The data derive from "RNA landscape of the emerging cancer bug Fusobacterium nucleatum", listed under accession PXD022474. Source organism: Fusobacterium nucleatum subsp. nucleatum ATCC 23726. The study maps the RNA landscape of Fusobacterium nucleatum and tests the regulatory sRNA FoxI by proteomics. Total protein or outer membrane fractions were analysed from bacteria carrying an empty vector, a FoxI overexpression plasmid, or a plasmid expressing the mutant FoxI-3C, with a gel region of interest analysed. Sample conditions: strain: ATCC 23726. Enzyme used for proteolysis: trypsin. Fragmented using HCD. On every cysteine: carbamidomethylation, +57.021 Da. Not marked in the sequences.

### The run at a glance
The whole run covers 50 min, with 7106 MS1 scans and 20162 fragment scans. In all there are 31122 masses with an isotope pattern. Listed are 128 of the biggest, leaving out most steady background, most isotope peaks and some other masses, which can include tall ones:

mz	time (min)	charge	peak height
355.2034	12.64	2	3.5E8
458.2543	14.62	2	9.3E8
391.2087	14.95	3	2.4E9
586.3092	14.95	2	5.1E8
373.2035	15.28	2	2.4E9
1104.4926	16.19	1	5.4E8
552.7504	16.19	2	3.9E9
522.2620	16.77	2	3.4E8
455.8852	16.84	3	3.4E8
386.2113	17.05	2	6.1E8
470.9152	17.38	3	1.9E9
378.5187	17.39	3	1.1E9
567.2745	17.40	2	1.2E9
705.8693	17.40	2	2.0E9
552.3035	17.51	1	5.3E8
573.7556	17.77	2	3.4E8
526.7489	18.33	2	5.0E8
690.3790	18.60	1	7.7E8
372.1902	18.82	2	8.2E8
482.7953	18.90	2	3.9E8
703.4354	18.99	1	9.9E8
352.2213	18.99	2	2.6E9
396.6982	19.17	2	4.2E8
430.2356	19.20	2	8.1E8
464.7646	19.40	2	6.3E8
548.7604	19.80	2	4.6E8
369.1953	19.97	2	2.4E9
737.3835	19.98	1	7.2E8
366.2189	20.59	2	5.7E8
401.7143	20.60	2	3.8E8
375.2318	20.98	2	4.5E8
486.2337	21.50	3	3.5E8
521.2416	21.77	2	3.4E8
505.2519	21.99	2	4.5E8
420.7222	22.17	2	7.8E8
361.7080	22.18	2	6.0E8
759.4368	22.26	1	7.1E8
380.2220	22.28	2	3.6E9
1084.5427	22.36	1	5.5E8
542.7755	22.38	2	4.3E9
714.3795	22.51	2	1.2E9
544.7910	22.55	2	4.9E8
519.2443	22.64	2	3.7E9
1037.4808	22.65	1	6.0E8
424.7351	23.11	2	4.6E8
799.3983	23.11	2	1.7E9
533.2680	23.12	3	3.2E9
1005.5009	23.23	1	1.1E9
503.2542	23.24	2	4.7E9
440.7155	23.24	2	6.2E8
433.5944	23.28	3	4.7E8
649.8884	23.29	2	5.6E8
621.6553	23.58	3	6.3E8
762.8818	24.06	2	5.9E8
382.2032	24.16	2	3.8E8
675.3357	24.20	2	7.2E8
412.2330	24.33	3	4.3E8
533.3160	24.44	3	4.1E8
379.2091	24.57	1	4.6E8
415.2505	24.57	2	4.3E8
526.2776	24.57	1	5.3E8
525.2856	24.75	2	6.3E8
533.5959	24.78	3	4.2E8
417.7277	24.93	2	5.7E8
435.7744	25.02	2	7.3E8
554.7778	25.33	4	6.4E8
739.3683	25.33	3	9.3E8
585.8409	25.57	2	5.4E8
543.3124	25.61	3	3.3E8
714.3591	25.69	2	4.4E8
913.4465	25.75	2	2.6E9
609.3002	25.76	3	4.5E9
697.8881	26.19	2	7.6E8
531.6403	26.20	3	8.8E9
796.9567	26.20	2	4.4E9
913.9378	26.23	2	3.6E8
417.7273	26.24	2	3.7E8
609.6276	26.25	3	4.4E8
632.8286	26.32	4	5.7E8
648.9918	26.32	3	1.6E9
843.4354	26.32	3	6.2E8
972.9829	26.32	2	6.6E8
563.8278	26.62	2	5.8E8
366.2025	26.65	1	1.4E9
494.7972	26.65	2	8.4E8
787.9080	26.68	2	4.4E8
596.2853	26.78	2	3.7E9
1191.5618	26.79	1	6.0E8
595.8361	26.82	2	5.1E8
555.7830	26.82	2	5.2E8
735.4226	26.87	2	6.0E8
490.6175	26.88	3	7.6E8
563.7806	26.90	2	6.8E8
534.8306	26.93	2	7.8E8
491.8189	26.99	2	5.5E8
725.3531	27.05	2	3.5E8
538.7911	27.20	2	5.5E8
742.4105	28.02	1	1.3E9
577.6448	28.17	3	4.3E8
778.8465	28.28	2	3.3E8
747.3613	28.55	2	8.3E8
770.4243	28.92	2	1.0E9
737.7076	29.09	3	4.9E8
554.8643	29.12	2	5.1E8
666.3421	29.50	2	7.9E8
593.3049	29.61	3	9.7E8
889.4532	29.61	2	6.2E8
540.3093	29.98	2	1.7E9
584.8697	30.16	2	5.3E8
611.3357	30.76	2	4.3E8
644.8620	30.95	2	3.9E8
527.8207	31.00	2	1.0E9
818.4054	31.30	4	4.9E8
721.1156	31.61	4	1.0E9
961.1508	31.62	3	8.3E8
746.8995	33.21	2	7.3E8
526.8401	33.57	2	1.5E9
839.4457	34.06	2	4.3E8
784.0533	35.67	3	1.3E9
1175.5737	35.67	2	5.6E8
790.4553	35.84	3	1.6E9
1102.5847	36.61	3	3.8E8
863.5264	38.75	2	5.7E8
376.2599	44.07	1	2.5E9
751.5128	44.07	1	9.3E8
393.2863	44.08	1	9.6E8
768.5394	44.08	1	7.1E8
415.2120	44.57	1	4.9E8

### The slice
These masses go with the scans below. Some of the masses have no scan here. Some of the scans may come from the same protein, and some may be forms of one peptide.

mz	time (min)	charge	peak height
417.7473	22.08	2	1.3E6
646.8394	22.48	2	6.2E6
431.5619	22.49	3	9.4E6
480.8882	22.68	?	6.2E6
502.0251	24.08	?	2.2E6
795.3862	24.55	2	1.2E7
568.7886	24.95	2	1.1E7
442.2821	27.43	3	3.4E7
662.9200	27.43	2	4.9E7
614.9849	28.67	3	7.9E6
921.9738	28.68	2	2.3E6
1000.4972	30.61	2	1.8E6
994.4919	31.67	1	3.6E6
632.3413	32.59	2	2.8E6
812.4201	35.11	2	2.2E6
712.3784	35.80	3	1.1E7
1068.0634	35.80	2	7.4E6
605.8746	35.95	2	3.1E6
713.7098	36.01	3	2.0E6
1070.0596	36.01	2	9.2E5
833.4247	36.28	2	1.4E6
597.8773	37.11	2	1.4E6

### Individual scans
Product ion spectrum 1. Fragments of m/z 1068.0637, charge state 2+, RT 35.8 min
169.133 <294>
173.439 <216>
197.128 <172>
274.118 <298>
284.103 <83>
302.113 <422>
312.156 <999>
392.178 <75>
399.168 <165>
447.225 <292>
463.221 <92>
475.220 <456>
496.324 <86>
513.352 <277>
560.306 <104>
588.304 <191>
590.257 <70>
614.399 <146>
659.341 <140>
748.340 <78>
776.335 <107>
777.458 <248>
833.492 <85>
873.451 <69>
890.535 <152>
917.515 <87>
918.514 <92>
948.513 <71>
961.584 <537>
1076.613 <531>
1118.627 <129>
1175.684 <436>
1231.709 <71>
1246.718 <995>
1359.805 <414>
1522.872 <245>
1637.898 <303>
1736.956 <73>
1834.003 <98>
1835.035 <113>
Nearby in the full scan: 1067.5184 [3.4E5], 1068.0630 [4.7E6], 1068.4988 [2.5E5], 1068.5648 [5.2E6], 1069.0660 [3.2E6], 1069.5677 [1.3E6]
Candidates, best first:
1) DWPVDYIAVDAIYTPIRK: 99%
From: DNA-directed RNA polymerase subunit alpha (rpoA, Q8RE44)
What each peak is: 169.133 int PV-CO, 197.128 int PV, 274.118 a2+, 284.103 b2-H2O+, 302.113 b2+, 312.156 int PVD, 399.168 b3+, 463.221 int DYIA, 475.220 int PVDY, 496.324 y4-NH3+, 513.352 y4+, 588.304 int PVDYI, 614.399 y5+, 659.341 int PVDYIA, 776.335 b6+, 777.458 y6+, 890.535 y7+, 917.515 y16++, 961.584 y8+, 1076.613 y9+, 1175.684 y10+, 1246.718 y11+, 1359.805 y12+, 1522.872 y13+, 1637.898 y14+, 1736.956 y15+, 1834.003 y16+

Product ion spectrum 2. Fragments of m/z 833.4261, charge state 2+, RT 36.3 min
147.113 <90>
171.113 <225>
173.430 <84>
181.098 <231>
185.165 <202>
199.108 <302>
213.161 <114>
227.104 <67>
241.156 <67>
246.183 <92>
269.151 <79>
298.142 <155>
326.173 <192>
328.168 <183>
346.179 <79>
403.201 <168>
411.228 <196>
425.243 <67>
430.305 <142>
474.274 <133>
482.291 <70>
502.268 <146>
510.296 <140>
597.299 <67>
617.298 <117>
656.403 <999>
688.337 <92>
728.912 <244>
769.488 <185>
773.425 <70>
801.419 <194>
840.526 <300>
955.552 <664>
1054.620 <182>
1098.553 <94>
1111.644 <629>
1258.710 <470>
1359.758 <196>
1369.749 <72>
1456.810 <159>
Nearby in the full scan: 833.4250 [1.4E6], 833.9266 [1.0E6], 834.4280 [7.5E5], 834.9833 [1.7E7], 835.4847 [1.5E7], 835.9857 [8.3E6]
Candidates, best first:
1) [Delta:H(2)C(2)]-IEGVLSEFTVM[Oxidation]DGVK: 40%
From: DNA-directed RNA polymerase subunit alpha (rpoA, Q8RE44), if the peptide is right
What each peak is: 147.113 y1+, 241.156 a2+, 246.183 y2+, 269.151 b2+, 326.173 b3+, 425.243 b4+

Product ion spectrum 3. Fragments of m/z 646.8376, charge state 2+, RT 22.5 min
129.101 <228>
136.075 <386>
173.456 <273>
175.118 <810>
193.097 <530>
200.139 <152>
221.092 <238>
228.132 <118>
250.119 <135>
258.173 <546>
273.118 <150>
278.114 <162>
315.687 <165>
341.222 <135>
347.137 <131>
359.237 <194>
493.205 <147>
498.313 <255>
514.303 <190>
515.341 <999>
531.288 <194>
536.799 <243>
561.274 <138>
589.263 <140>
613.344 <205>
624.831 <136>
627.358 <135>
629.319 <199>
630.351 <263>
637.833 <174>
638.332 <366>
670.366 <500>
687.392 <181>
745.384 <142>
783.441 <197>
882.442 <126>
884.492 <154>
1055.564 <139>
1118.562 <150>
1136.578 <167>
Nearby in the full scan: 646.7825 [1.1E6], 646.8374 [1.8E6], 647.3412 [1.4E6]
Candidates, best first:
1) GYGNTLGN[Deamidated]ALRR: 99%
From: DNA-directed RNA polymerase subunit alpha (rpoA, Q8RE44)
What each peak is: 136.075 imm. Y, 175.118 y1+, 193.097 a2+, 221.092 b2+, 250.119 a3+, 273.118 int GNT, 278.114 b3+, 493.205 b5+, 498.313 y4-NH3+, 515.341 y4+, 536.799 y10++, 589.263 b6-NH3+, 613.344 y5-NH3+, 637.833 precursor-H2O++, 638.332 precursor-NH3++, 670.366 y6-NH3+, 687.392 y6+, 884.492 y8-NH3+, 1055.564 y10-NH3+, 1118.562 b11+

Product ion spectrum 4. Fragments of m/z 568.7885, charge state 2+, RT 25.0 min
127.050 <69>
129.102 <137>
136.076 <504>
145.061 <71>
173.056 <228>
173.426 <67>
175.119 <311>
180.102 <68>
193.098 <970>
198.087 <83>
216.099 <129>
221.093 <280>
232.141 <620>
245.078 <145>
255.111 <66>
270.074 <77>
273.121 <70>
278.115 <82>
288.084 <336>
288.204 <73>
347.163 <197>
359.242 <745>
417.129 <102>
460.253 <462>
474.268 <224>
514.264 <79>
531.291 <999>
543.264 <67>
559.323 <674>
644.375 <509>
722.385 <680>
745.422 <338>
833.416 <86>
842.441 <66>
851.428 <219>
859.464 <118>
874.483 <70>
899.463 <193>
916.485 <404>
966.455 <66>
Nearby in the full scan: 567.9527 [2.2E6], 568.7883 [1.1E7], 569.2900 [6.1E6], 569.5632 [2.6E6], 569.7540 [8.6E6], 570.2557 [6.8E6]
Compared with scan 3, the neutral mass is about 156.10 Da lighter. The peaks in common include that scan's b2+, b3+ and y1+. Moved by the same mass: that scan's y4+ to 359.242 (y3+ here), y6+ to 531.291 (y5+ here).
Candidates, best first:
1) GYGNTLGN[Deamidated]ALR: 98%
From: DNA-directed RNA polymerase subunit alpha (rpoA, Q8RE44)
What each peak is: 136.076 imm. Y, 145.061 int GN[Deamidated]-CO, 173.056 int GN[Deamidated], 175.119 y1+, 193.098 a2+, 198.087 int NT-H2O, 216.099 int NT, 221.093 b2+, 255.111 int GNT-H2O, 273.121 int GNT, 278.115 b3+, 288.204 y2+, 359.242 y3+, 474.268 y4+, 514.264 y5-NH3+, 531.291 y5+, 644.375 y6+, 745.422 y7+, 842.441 y8-NH3+, 859.464 y8+, 899.463 y9-NH3+, 916.485 y9+

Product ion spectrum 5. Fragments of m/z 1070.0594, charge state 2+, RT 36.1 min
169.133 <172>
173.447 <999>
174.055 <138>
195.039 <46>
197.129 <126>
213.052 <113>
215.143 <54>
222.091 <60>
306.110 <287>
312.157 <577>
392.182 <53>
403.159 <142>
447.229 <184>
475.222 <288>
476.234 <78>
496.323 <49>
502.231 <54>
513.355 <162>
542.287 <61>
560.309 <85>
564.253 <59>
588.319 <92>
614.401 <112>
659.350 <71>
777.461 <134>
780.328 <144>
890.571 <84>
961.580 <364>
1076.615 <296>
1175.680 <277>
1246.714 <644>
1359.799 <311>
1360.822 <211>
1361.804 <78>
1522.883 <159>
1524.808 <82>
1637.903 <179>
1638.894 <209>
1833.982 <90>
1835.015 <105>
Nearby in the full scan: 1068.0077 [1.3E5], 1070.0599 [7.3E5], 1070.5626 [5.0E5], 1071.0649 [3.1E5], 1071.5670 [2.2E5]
Against scan 1, the neutral mass is about 3.99 Da heavier. The peaks in common include scan 1's y8+, y9+, y10+, y11+, y12+, y13+, y14+ and y16+. Shifted by that mass: that scan's b2+ to 306.110, b3+ to 403.159, b6+ to 780.328.
Candidates, best first:
1) DW[Trp->Kynurenin]PVDYIAVDAIYTPIRK: 90%
From: DNA-directed RNA polymerase subunit alpha (rpoA, Q8RE44)
What each peak is: 169.133 int PV-CO, 197.129 int PV, 306.110 b2+, 312.157 int PVD, 392.182 int DYI, 403.159 b3+, 475.222 int PVDY, 496.323 y4-NH3+, 502.231 b4+, 513.355 y4+, 614.401 y5+, 777.461 y6+, 780.328 b6+, 961.580 y8+, 1076.615 y9+, 1175.680 y10+, 1246.714 y11+, 1359.799 y12+, 1522.883 y13+, 1637.903 y14+, 1638.894 y14+ isotope, 1833.982 y16+

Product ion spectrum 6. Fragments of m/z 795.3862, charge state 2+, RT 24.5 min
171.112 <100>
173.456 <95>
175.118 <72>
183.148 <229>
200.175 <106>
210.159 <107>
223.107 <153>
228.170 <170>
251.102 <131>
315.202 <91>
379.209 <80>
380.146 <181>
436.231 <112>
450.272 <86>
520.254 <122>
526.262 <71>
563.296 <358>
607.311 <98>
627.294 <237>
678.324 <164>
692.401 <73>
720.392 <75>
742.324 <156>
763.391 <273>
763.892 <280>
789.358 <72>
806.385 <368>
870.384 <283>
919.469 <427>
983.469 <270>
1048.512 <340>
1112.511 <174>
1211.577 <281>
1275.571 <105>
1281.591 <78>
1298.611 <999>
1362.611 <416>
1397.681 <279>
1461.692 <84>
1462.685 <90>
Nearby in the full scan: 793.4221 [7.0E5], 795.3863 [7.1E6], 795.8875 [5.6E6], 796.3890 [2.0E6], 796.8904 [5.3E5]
Candidates, best first:
1) KVSYEIQDTM[Oxidation]FGR: 99%
From: DNA-directed RNA polymerase subunit alpha (rpoA, Q8RE44)
What each peak is: 175.118 y1+, 200.175 a2+, 210.159 b2-H2O+, 228.170 b2+, 315.202 b3+, 379.209 y3+, 380.146 int SYE, 563.296 y5-CH4SO+, 607.311 b5+, 627.294 y5+, 678.324 y6-CH4SO+, 692.401 a6+, 720.392 b6+, 742.324 y6+, 763.391 precursor-CH4SO++, 763.892 precursor-CH4SO++ isotope, 806.385 y7-CH4SO+, 870.384 y7+, 919.469 y8-CH4SO+, 983.469 y8+, 1048.512 y9-CH4SO+, 1112.511 y9+, 1211.577 b10+, 1275.571 y10+, 1298.611 y11-CH4SO+, 1362.611 y11+, 1397.681 y12-CH4SO+, 1461.692 y12+, 1462.685 y12+ isotope

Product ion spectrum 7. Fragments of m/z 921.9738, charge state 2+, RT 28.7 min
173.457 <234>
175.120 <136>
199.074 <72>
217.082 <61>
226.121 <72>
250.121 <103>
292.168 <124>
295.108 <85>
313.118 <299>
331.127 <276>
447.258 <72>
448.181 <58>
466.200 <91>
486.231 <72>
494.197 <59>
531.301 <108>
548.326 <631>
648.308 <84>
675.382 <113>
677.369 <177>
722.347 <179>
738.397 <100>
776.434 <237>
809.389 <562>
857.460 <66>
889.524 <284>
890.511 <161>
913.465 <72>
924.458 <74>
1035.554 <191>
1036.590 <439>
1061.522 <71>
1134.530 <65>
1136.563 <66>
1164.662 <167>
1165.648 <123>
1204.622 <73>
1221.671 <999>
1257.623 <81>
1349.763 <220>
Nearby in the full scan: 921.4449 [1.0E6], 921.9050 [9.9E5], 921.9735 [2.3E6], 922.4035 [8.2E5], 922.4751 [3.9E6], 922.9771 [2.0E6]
Candidates, best first:
1) ESNYKGQFIVEPLYR: 99%
From: DNA-directed RNA polymerase subunit alpha (rpoA, Q8RE44)
What each peak is: 175.120 y1+, 199.074 b2-H2O+, 217.082 b2+, 292.168 int YK, 313.118 b3-H2O+, 331.127 b3+, 466.200 a4+, 494.197 b4+, 531.301 y4-NH3+, 548.326 y4+, 648.308 b11++, 675.382 y11++, 677.369 y5+, 776.434 y6+, 857.460 y14++, 889.524 y7+, 913.465 precursor-NH3++, 1036.590 y8+, 1164.662 y9+, 1204.622 y10-NH3+, 1221.671 y10+, 1349.763 y11+

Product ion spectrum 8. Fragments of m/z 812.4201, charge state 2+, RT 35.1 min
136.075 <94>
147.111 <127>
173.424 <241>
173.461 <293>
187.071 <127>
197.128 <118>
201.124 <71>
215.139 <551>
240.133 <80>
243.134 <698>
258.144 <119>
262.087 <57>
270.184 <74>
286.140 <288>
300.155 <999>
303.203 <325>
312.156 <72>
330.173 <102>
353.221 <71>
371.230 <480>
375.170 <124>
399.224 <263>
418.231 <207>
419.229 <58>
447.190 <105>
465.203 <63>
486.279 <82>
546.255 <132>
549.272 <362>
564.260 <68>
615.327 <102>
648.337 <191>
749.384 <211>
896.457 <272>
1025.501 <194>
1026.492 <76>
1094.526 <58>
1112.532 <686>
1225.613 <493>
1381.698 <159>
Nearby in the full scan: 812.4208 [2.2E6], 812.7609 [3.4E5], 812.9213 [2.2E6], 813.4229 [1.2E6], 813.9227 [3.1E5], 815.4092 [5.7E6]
Candidates, best first:
1) IEGVLSEFTVMDGVK: 99%
From: DNA-directed RNA polymerase subunit alpha (rpoA, Q8RE44)
What each peak is: 147.111 y1+, 187.071 int EG, 201.124 int LS, 215.139 a2+, 243.134 b2+, 270.184 int GVL, 286.140 int EGV, 300.155 b3+, 303.203 y3+, 371.230 a4+, 399.224 b4+, 418.231 y4+, 447.190 int TVMD, 549.272 y5+, 648.337 y6+, 749.384 y7+, 896.457 y8+, 1025.501 y9+, 1094.526 y10-H2O+, 1112.532 y10+, 1225.613 y11+, 1381.698 y13+

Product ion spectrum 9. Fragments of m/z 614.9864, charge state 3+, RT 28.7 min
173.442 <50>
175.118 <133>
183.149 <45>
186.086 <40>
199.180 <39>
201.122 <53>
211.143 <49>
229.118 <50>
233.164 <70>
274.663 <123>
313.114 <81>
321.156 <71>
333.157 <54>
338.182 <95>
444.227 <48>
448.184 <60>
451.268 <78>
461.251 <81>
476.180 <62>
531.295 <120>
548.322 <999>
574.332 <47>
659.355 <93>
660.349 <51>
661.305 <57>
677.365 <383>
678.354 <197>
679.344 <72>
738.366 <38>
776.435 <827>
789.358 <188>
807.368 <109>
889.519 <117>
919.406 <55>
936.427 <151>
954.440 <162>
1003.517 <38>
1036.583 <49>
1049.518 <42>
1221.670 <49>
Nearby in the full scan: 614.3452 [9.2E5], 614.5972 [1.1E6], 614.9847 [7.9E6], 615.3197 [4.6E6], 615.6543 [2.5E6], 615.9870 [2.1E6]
Same neutral mass as scan 7, at another charge and at about the same time. Recurring here: that scan's y1+, y4+, y5+, y6+, y7+, y8+ and y10+.
Candidates, best first:
1) ESNYKGQFIVEPLYR: 99%
From: DNA-directed RNA polymerase subunit alpha (rpoA, Q8RE44)
What each peak is: 175.118 y1+, 183.149 int PL-CO, 186.086 int GQ, 201.122 int VE-CO, 211.143 int PL, 229.118 int VE, 274.663 y4++, 313.114 b3-H2O+, 321.156 y2-NH3+, 333.157 int GQF, 338.182 y2+, 451.268 y3+, 461.251 int KGQF, 476.180 b4-H2O+, 531.295 y4-NH3+, 548.322 y4+, 659.355 y5-H2O+, 661.305 b6-H2O+, 677.365 y5+, 776.435 y6+, 789.358 b7-H2O+, 807.368 b7+, 889.519 y7+, 936.427 b8-H2O+, 954.440 b8+, 1036.583 y8+, 1049.518 b9-H2O+, 1221.670 y10+

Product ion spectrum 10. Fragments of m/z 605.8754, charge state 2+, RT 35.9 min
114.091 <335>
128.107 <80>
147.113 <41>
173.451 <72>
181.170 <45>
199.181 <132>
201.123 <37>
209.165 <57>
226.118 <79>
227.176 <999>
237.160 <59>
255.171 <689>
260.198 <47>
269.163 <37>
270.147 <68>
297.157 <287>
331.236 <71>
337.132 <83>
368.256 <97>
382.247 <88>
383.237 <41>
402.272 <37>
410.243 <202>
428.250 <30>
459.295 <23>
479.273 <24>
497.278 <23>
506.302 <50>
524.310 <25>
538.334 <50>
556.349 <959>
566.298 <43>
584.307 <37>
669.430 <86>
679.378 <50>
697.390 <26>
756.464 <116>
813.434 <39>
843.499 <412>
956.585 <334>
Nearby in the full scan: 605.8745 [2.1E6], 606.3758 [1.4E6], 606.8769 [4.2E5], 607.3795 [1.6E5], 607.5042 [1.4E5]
Candidates, best first:
1) [Acetyl]-VLLSSIPGAAIK: 85%
From: DNA-directed RNA polymerase subunit alpha (rpoA, Q8RE44)
What each peak is: 114.091 a1+, 147.113 y1+, 201.123 int LS, 226.118 int PGA, 227.176 a2+, 237.160 b2-H2O+, 255.171 b2+, 260.198 y2+, 297.157 int PGAA, 331.236 y3+, 368.256 b3+, 402.272 y4+, 410.243 int PGAAI, 459.295 y5+, 524.310 b5-H2O+, 556.349 y6+, 669.430 y7+, 756.464 y8+, 843.499 y9+, 956.585 y10+

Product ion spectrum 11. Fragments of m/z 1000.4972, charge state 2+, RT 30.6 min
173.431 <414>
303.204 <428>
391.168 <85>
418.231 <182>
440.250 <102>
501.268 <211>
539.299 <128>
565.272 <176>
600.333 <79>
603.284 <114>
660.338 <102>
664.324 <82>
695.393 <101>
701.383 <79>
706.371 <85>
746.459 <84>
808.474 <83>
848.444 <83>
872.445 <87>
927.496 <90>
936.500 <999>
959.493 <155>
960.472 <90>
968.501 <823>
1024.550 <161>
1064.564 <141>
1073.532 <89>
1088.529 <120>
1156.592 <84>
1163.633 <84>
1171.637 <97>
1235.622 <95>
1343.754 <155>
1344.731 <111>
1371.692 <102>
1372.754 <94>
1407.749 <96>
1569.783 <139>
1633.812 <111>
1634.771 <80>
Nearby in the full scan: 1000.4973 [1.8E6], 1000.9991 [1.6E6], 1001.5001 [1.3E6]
Candidates, best first:
1) GM[Oxidation]RIEGVLSEFTVM[Oxidation]DGVK: 90%
From: DNA-directed RNA polymerase subunit alpha (rpoA, Q8RE44)
What each peak is: 303.204 y3+, 418.231 y4+, 501.268 y5-CH4SO+, 565.272 y5+, 600.333 y6-CH4SO+, 603.284 b5+, 664.324 y6+, 701.383 y7-CH4SO+, 959.493 b9+, 968.501 precursor-CH4SO++, 1088.529 b10+, 1235.622 b11+

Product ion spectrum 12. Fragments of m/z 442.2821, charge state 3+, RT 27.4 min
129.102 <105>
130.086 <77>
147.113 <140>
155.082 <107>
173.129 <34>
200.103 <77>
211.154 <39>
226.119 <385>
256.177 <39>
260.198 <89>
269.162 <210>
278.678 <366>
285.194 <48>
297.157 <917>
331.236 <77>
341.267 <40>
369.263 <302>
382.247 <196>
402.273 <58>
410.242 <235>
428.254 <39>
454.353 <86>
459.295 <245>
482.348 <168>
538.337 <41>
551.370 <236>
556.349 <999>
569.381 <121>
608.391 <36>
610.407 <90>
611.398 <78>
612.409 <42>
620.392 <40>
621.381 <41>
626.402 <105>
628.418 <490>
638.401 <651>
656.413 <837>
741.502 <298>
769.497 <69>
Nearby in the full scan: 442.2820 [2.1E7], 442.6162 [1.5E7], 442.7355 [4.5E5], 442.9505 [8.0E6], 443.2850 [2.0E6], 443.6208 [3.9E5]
Compared with scan 10, the neutral mass is about 114.09 Da heavier. The peaks in common include scan 10's y1+, y2+, y3+, y4+, y5+ and y6+. Moved by the same mass: scan 10's b2+ to 369.263 (b3+ here), b3+ to 482.348 (b4+ here).
Candidates, best first:
1) RVLLSSIPGAAIK: 99%
From: DNA-directed RNA polymerase subunit alpha (rpoA, Q8RE44)
What each peak is: 129.102 y1-H2O+, 130.086 y1-NH3+, 147.113 y1+, 155.082 int PG, 200.103 int GAA, 226.119 int PGA, 256.177 b2+, 260.198 y2+, 278.678 y6++, 285.194 b5++, 297.157 int PGAA, 331.236 y3+, 341.267 a3+, 369.263 b3+, 402.273 y4+, 410.242 int PGAAI, 454.353 a4+, 459.295 y5+, 482.348 b4+, 551.370 b5-H2O+, 556.349 y6+, 569.381 b5+, 628.418 a6+, 638.401 b6-H2O+, 656.413 b6+, 741.502 a7+, 769.497 b7+

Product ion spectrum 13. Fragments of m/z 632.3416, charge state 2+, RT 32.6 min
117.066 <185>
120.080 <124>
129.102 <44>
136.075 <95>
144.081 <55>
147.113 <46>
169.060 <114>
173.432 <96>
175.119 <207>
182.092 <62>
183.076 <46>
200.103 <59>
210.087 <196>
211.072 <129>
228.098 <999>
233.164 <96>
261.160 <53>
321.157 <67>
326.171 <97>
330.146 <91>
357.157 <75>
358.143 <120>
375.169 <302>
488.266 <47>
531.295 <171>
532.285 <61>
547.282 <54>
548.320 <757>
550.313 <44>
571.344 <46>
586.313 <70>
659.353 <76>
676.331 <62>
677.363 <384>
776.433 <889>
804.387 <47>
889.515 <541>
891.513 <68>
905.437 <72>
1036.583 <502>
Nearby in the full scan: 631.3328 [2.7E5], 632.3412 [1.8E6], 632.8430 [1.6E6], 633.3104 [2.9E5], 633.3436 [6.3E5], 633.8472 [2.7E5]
Compared with scan 7, the neutral mass is about 579.26 Da lighter. The peaks in common include scan 7's y1+, y4+, y5+, y6+, y7+ and y8+.
Candidates, best first:
1) [Acetyl]-GQFIVEPLYR: 55%
From: DNA-directed RNA polymerase subunit alpha (rpoA, Q8RE44), if the peptide is right
What each peak is: 120.080 imm. F, 136.075 imm. Y, 175.119 y1+, 200.103 a2+, 210.087 b2-H2O+, 211.072 b2-NH3+, 228.098 b2+, 233.164 int FI-CO, 261.160 int FI, 321.157 y2-NH3+, 326.171 int VEP, 357.157 b3-H2O+, 358.143 b3-NH3+, 375.169 b3+, 531.295 y4-NH3+, 548.320 y4+, 659.353 y5-H2O+, 677.363 y5+, 776.433 y6+, 889.515 y7+, 1036.583 y8+

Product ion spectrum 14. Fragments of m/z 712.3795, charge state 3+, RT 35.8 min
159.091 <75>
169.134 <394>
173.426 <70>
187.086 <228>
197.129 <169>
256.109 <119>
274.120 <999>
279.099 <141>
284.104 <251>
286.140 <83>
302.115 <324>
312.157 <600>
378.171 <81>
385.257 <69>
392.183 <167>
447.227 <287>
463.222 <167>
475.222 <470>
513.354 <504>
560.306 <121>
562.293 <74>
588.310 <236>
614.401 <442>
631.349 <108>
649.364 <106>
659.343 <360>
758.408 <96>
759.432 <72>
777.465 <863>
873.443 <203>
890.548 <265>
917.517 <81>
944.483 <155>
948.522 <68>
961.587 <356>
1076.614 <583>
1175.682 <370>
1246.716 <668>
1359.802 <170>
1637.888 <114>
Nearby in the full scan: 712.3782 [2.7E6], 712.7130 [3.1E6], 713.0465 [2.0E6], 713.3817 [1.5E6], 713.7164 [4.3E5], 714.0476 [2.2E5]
The same neutral mass as scan 1, in a different charge state and at about the same time. Recurring here: scan 1's y7+, y8+, y9+, y10+, y11+, y12+, y14+ and y16++.
Candidates, best first:
1) DWPVDYIAVDAIYTPIRK: 99%
From: DNA-directed RNA polymerase subunit alpha (rpoA, Q8RE44)
What each peak is: 159.091 imm. W, 169.134 int PV-CO, 197.129 int PV, 274.120 a2+, 279.099 int DY, 284.104 b2-H2O+, 286.140 int AVD, 302.115 b2+, 312.157 int PVD, 392.183 int DYI, 463.222 int DYIA, 475.222 int PVDY, 513.354 y4+, 614.401 y5+, 659.343 int PVDYIA, 777.465 y6+, 890.548 y7+, 917.517 y16++, 961.587 y8+, 1076.614 y9+, 1175.682 y10+, 1246.716 y11+, 1359.802 y12+, 1637.888 y14+

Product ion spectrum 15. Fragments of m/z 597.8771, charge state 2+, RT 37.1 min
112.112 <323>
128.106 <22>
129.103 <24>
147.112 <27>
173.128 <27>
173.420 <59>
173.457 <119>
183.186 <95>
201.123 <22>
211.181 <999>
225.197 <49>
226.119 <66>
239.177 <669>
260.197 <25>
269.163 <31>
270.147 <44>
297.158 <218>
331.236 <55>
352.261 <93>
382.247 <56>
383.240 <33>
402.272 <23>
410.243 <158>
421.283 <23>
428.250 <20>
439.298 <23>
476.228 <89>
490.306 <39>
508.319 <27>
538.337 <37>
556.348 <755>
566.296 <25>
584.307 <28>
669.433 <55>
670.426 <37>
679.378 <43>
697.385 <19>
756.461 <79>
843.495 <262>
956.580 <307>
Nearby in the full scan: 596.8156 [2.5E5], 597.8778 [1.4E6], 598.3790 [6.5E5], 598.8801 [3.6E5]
Relative to scan 10, this peptide measures about 16.00 Da lighter. The peaks in common include scan 10's y2+, y3+, y4+, y6+, y7+, y8+, y9+ and y10+. Shifted by that mass: that scan's b2+ to 239.177, b3+ to 352.261.
Candidates, best first:
1) [Delta:H(2)C(2)]-VLLSSIPGAAIK: 85%
From: DNA-directed RNA polymerase subunit alpha (rpoA, Q8RE44)
What each peak is: 129.103 y1-H2O+, 147.112 y1+, 173.128 int LS-CO, 201.123 int LS, 211.181 a2+, 226.119 int PGA, 239.177 b2+, 260.197 y2+, 297.158 int PGAA, 331.236 y3+, 352.261 b3+, 402.272 y4+, 410.243 int PGAAI, 421.283 b4-H2O+, 439.298 b4+, 508.319 b5-H2O+, 556.348 y6+, 669.433 y7+, 756.461 y8+, 843.495 y9+, 956.580 y10+

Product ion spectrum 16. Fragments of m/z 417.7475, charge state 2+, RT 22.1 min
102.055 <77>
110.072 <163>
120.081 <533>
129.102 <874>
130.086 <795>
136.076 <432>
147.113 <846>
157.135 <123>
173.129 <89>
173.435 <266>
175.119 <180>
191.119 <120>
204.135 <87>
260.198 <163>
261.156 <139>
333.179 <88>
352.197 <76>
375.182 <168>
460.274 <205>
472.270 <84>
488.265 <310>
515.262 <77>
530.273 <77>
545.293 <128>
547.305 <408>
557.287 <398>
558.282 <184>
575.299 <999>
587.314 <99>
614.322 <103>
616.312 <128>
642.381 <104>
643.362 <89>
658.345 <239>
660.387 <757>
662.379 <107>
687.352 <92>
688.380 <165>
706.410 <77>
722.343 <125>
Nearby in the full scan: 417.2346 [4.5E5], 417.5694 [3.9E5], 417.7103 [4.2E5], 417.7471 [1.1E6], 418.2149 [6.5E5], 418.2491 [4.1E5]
Candidates, best first:
1) RMSLSIK: 90%
From: DNA-directed RNA polymerase subunit alpha (rpoA, Q8RE44)
What each peak is: 129.102 y1-H2O+, 130.086 y1-NH3+, 147.113 y1+, 260.198 y2+, 375.182 b3+, 460.274 a4+, 488.265 b4+, 547.305 a5+, 557.287 b5-H2O+, 575.299 b5+, 660.387 a6+, 688.380 b6+

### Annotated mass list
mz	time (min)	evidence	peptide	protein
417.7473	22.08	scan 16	RMSLSIK	rpoA
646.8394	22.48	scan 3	GYGNTLGN[Deamidated]ALRR	rpoA
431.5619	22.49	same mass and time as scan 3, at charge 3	GYGNTLGN[Deamidated]ALRR	rpoA
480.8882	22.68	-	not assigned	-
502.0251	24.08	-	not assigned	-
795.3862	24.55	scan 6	KVSYEIQDTM[Oxidation]FGR	rpoA
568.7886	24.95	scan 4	GYGNTLGN[Deamidated]ALR	rpoA
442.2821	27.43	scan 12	RVLLSSIPGAAIK	rpoA
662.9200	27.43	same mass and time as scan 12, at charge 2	RVLLSSIPGAAIK	rpoA
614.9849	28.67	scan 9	ESNYKGQFIVEPLYR	rpoA
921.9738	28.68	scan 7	ESNYKGQFIVEPLYR	rpoA
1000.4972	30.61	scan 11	GM[Oxidation]RIEGVLSEFTVM[Oxidation]DGVK	rpoA
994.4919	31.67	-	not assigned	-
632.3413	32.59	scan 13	[Acetyl]-GQFIVEPLYR (uncertain)	rpoA, if the peptide is right
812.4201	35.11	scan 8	IEGVLSEFTVMDGVK	rpoA
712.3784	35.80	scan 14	DWPVDYIAVDAIYTPIRK	rpoA
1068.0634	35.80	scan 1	DWPVDYIAVDAIYTPIRK	rpoA
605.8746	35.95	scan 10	[Acetyl]-VLLSSIPGAAIK	rpoA
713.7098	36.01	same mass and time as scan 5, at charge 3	DW[Trp->Kynurenin]PVDYIAVDAIYTPIRK	rpoA
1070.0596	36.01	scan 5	DW[Trp->Kynurenin]PVDYIAVDAIYTPIRK	rpoA
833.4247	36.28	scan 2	[Delta:H(2)C(2)]-IEGVLSEFTVM[Oxidation]DGVK (only a guess)	rpoA, if the peptide is right
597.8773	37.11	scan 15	[Delta:H(2)C(2)]-VLLSSIPGAAIK	rpoA

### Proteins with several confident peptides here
- Scans 1, 3, 4, 5, 6, 7, 8, 9, 10, 11, 12, 14, 15 and 16: 10 peptides of DNA-directed RNA polymerase subunit alpha (rpoA, Q8RE44). These scans cover residues 18-74, 98-104 and 160-189 of its 326 residues. Scans 2 and 13 may belong here too.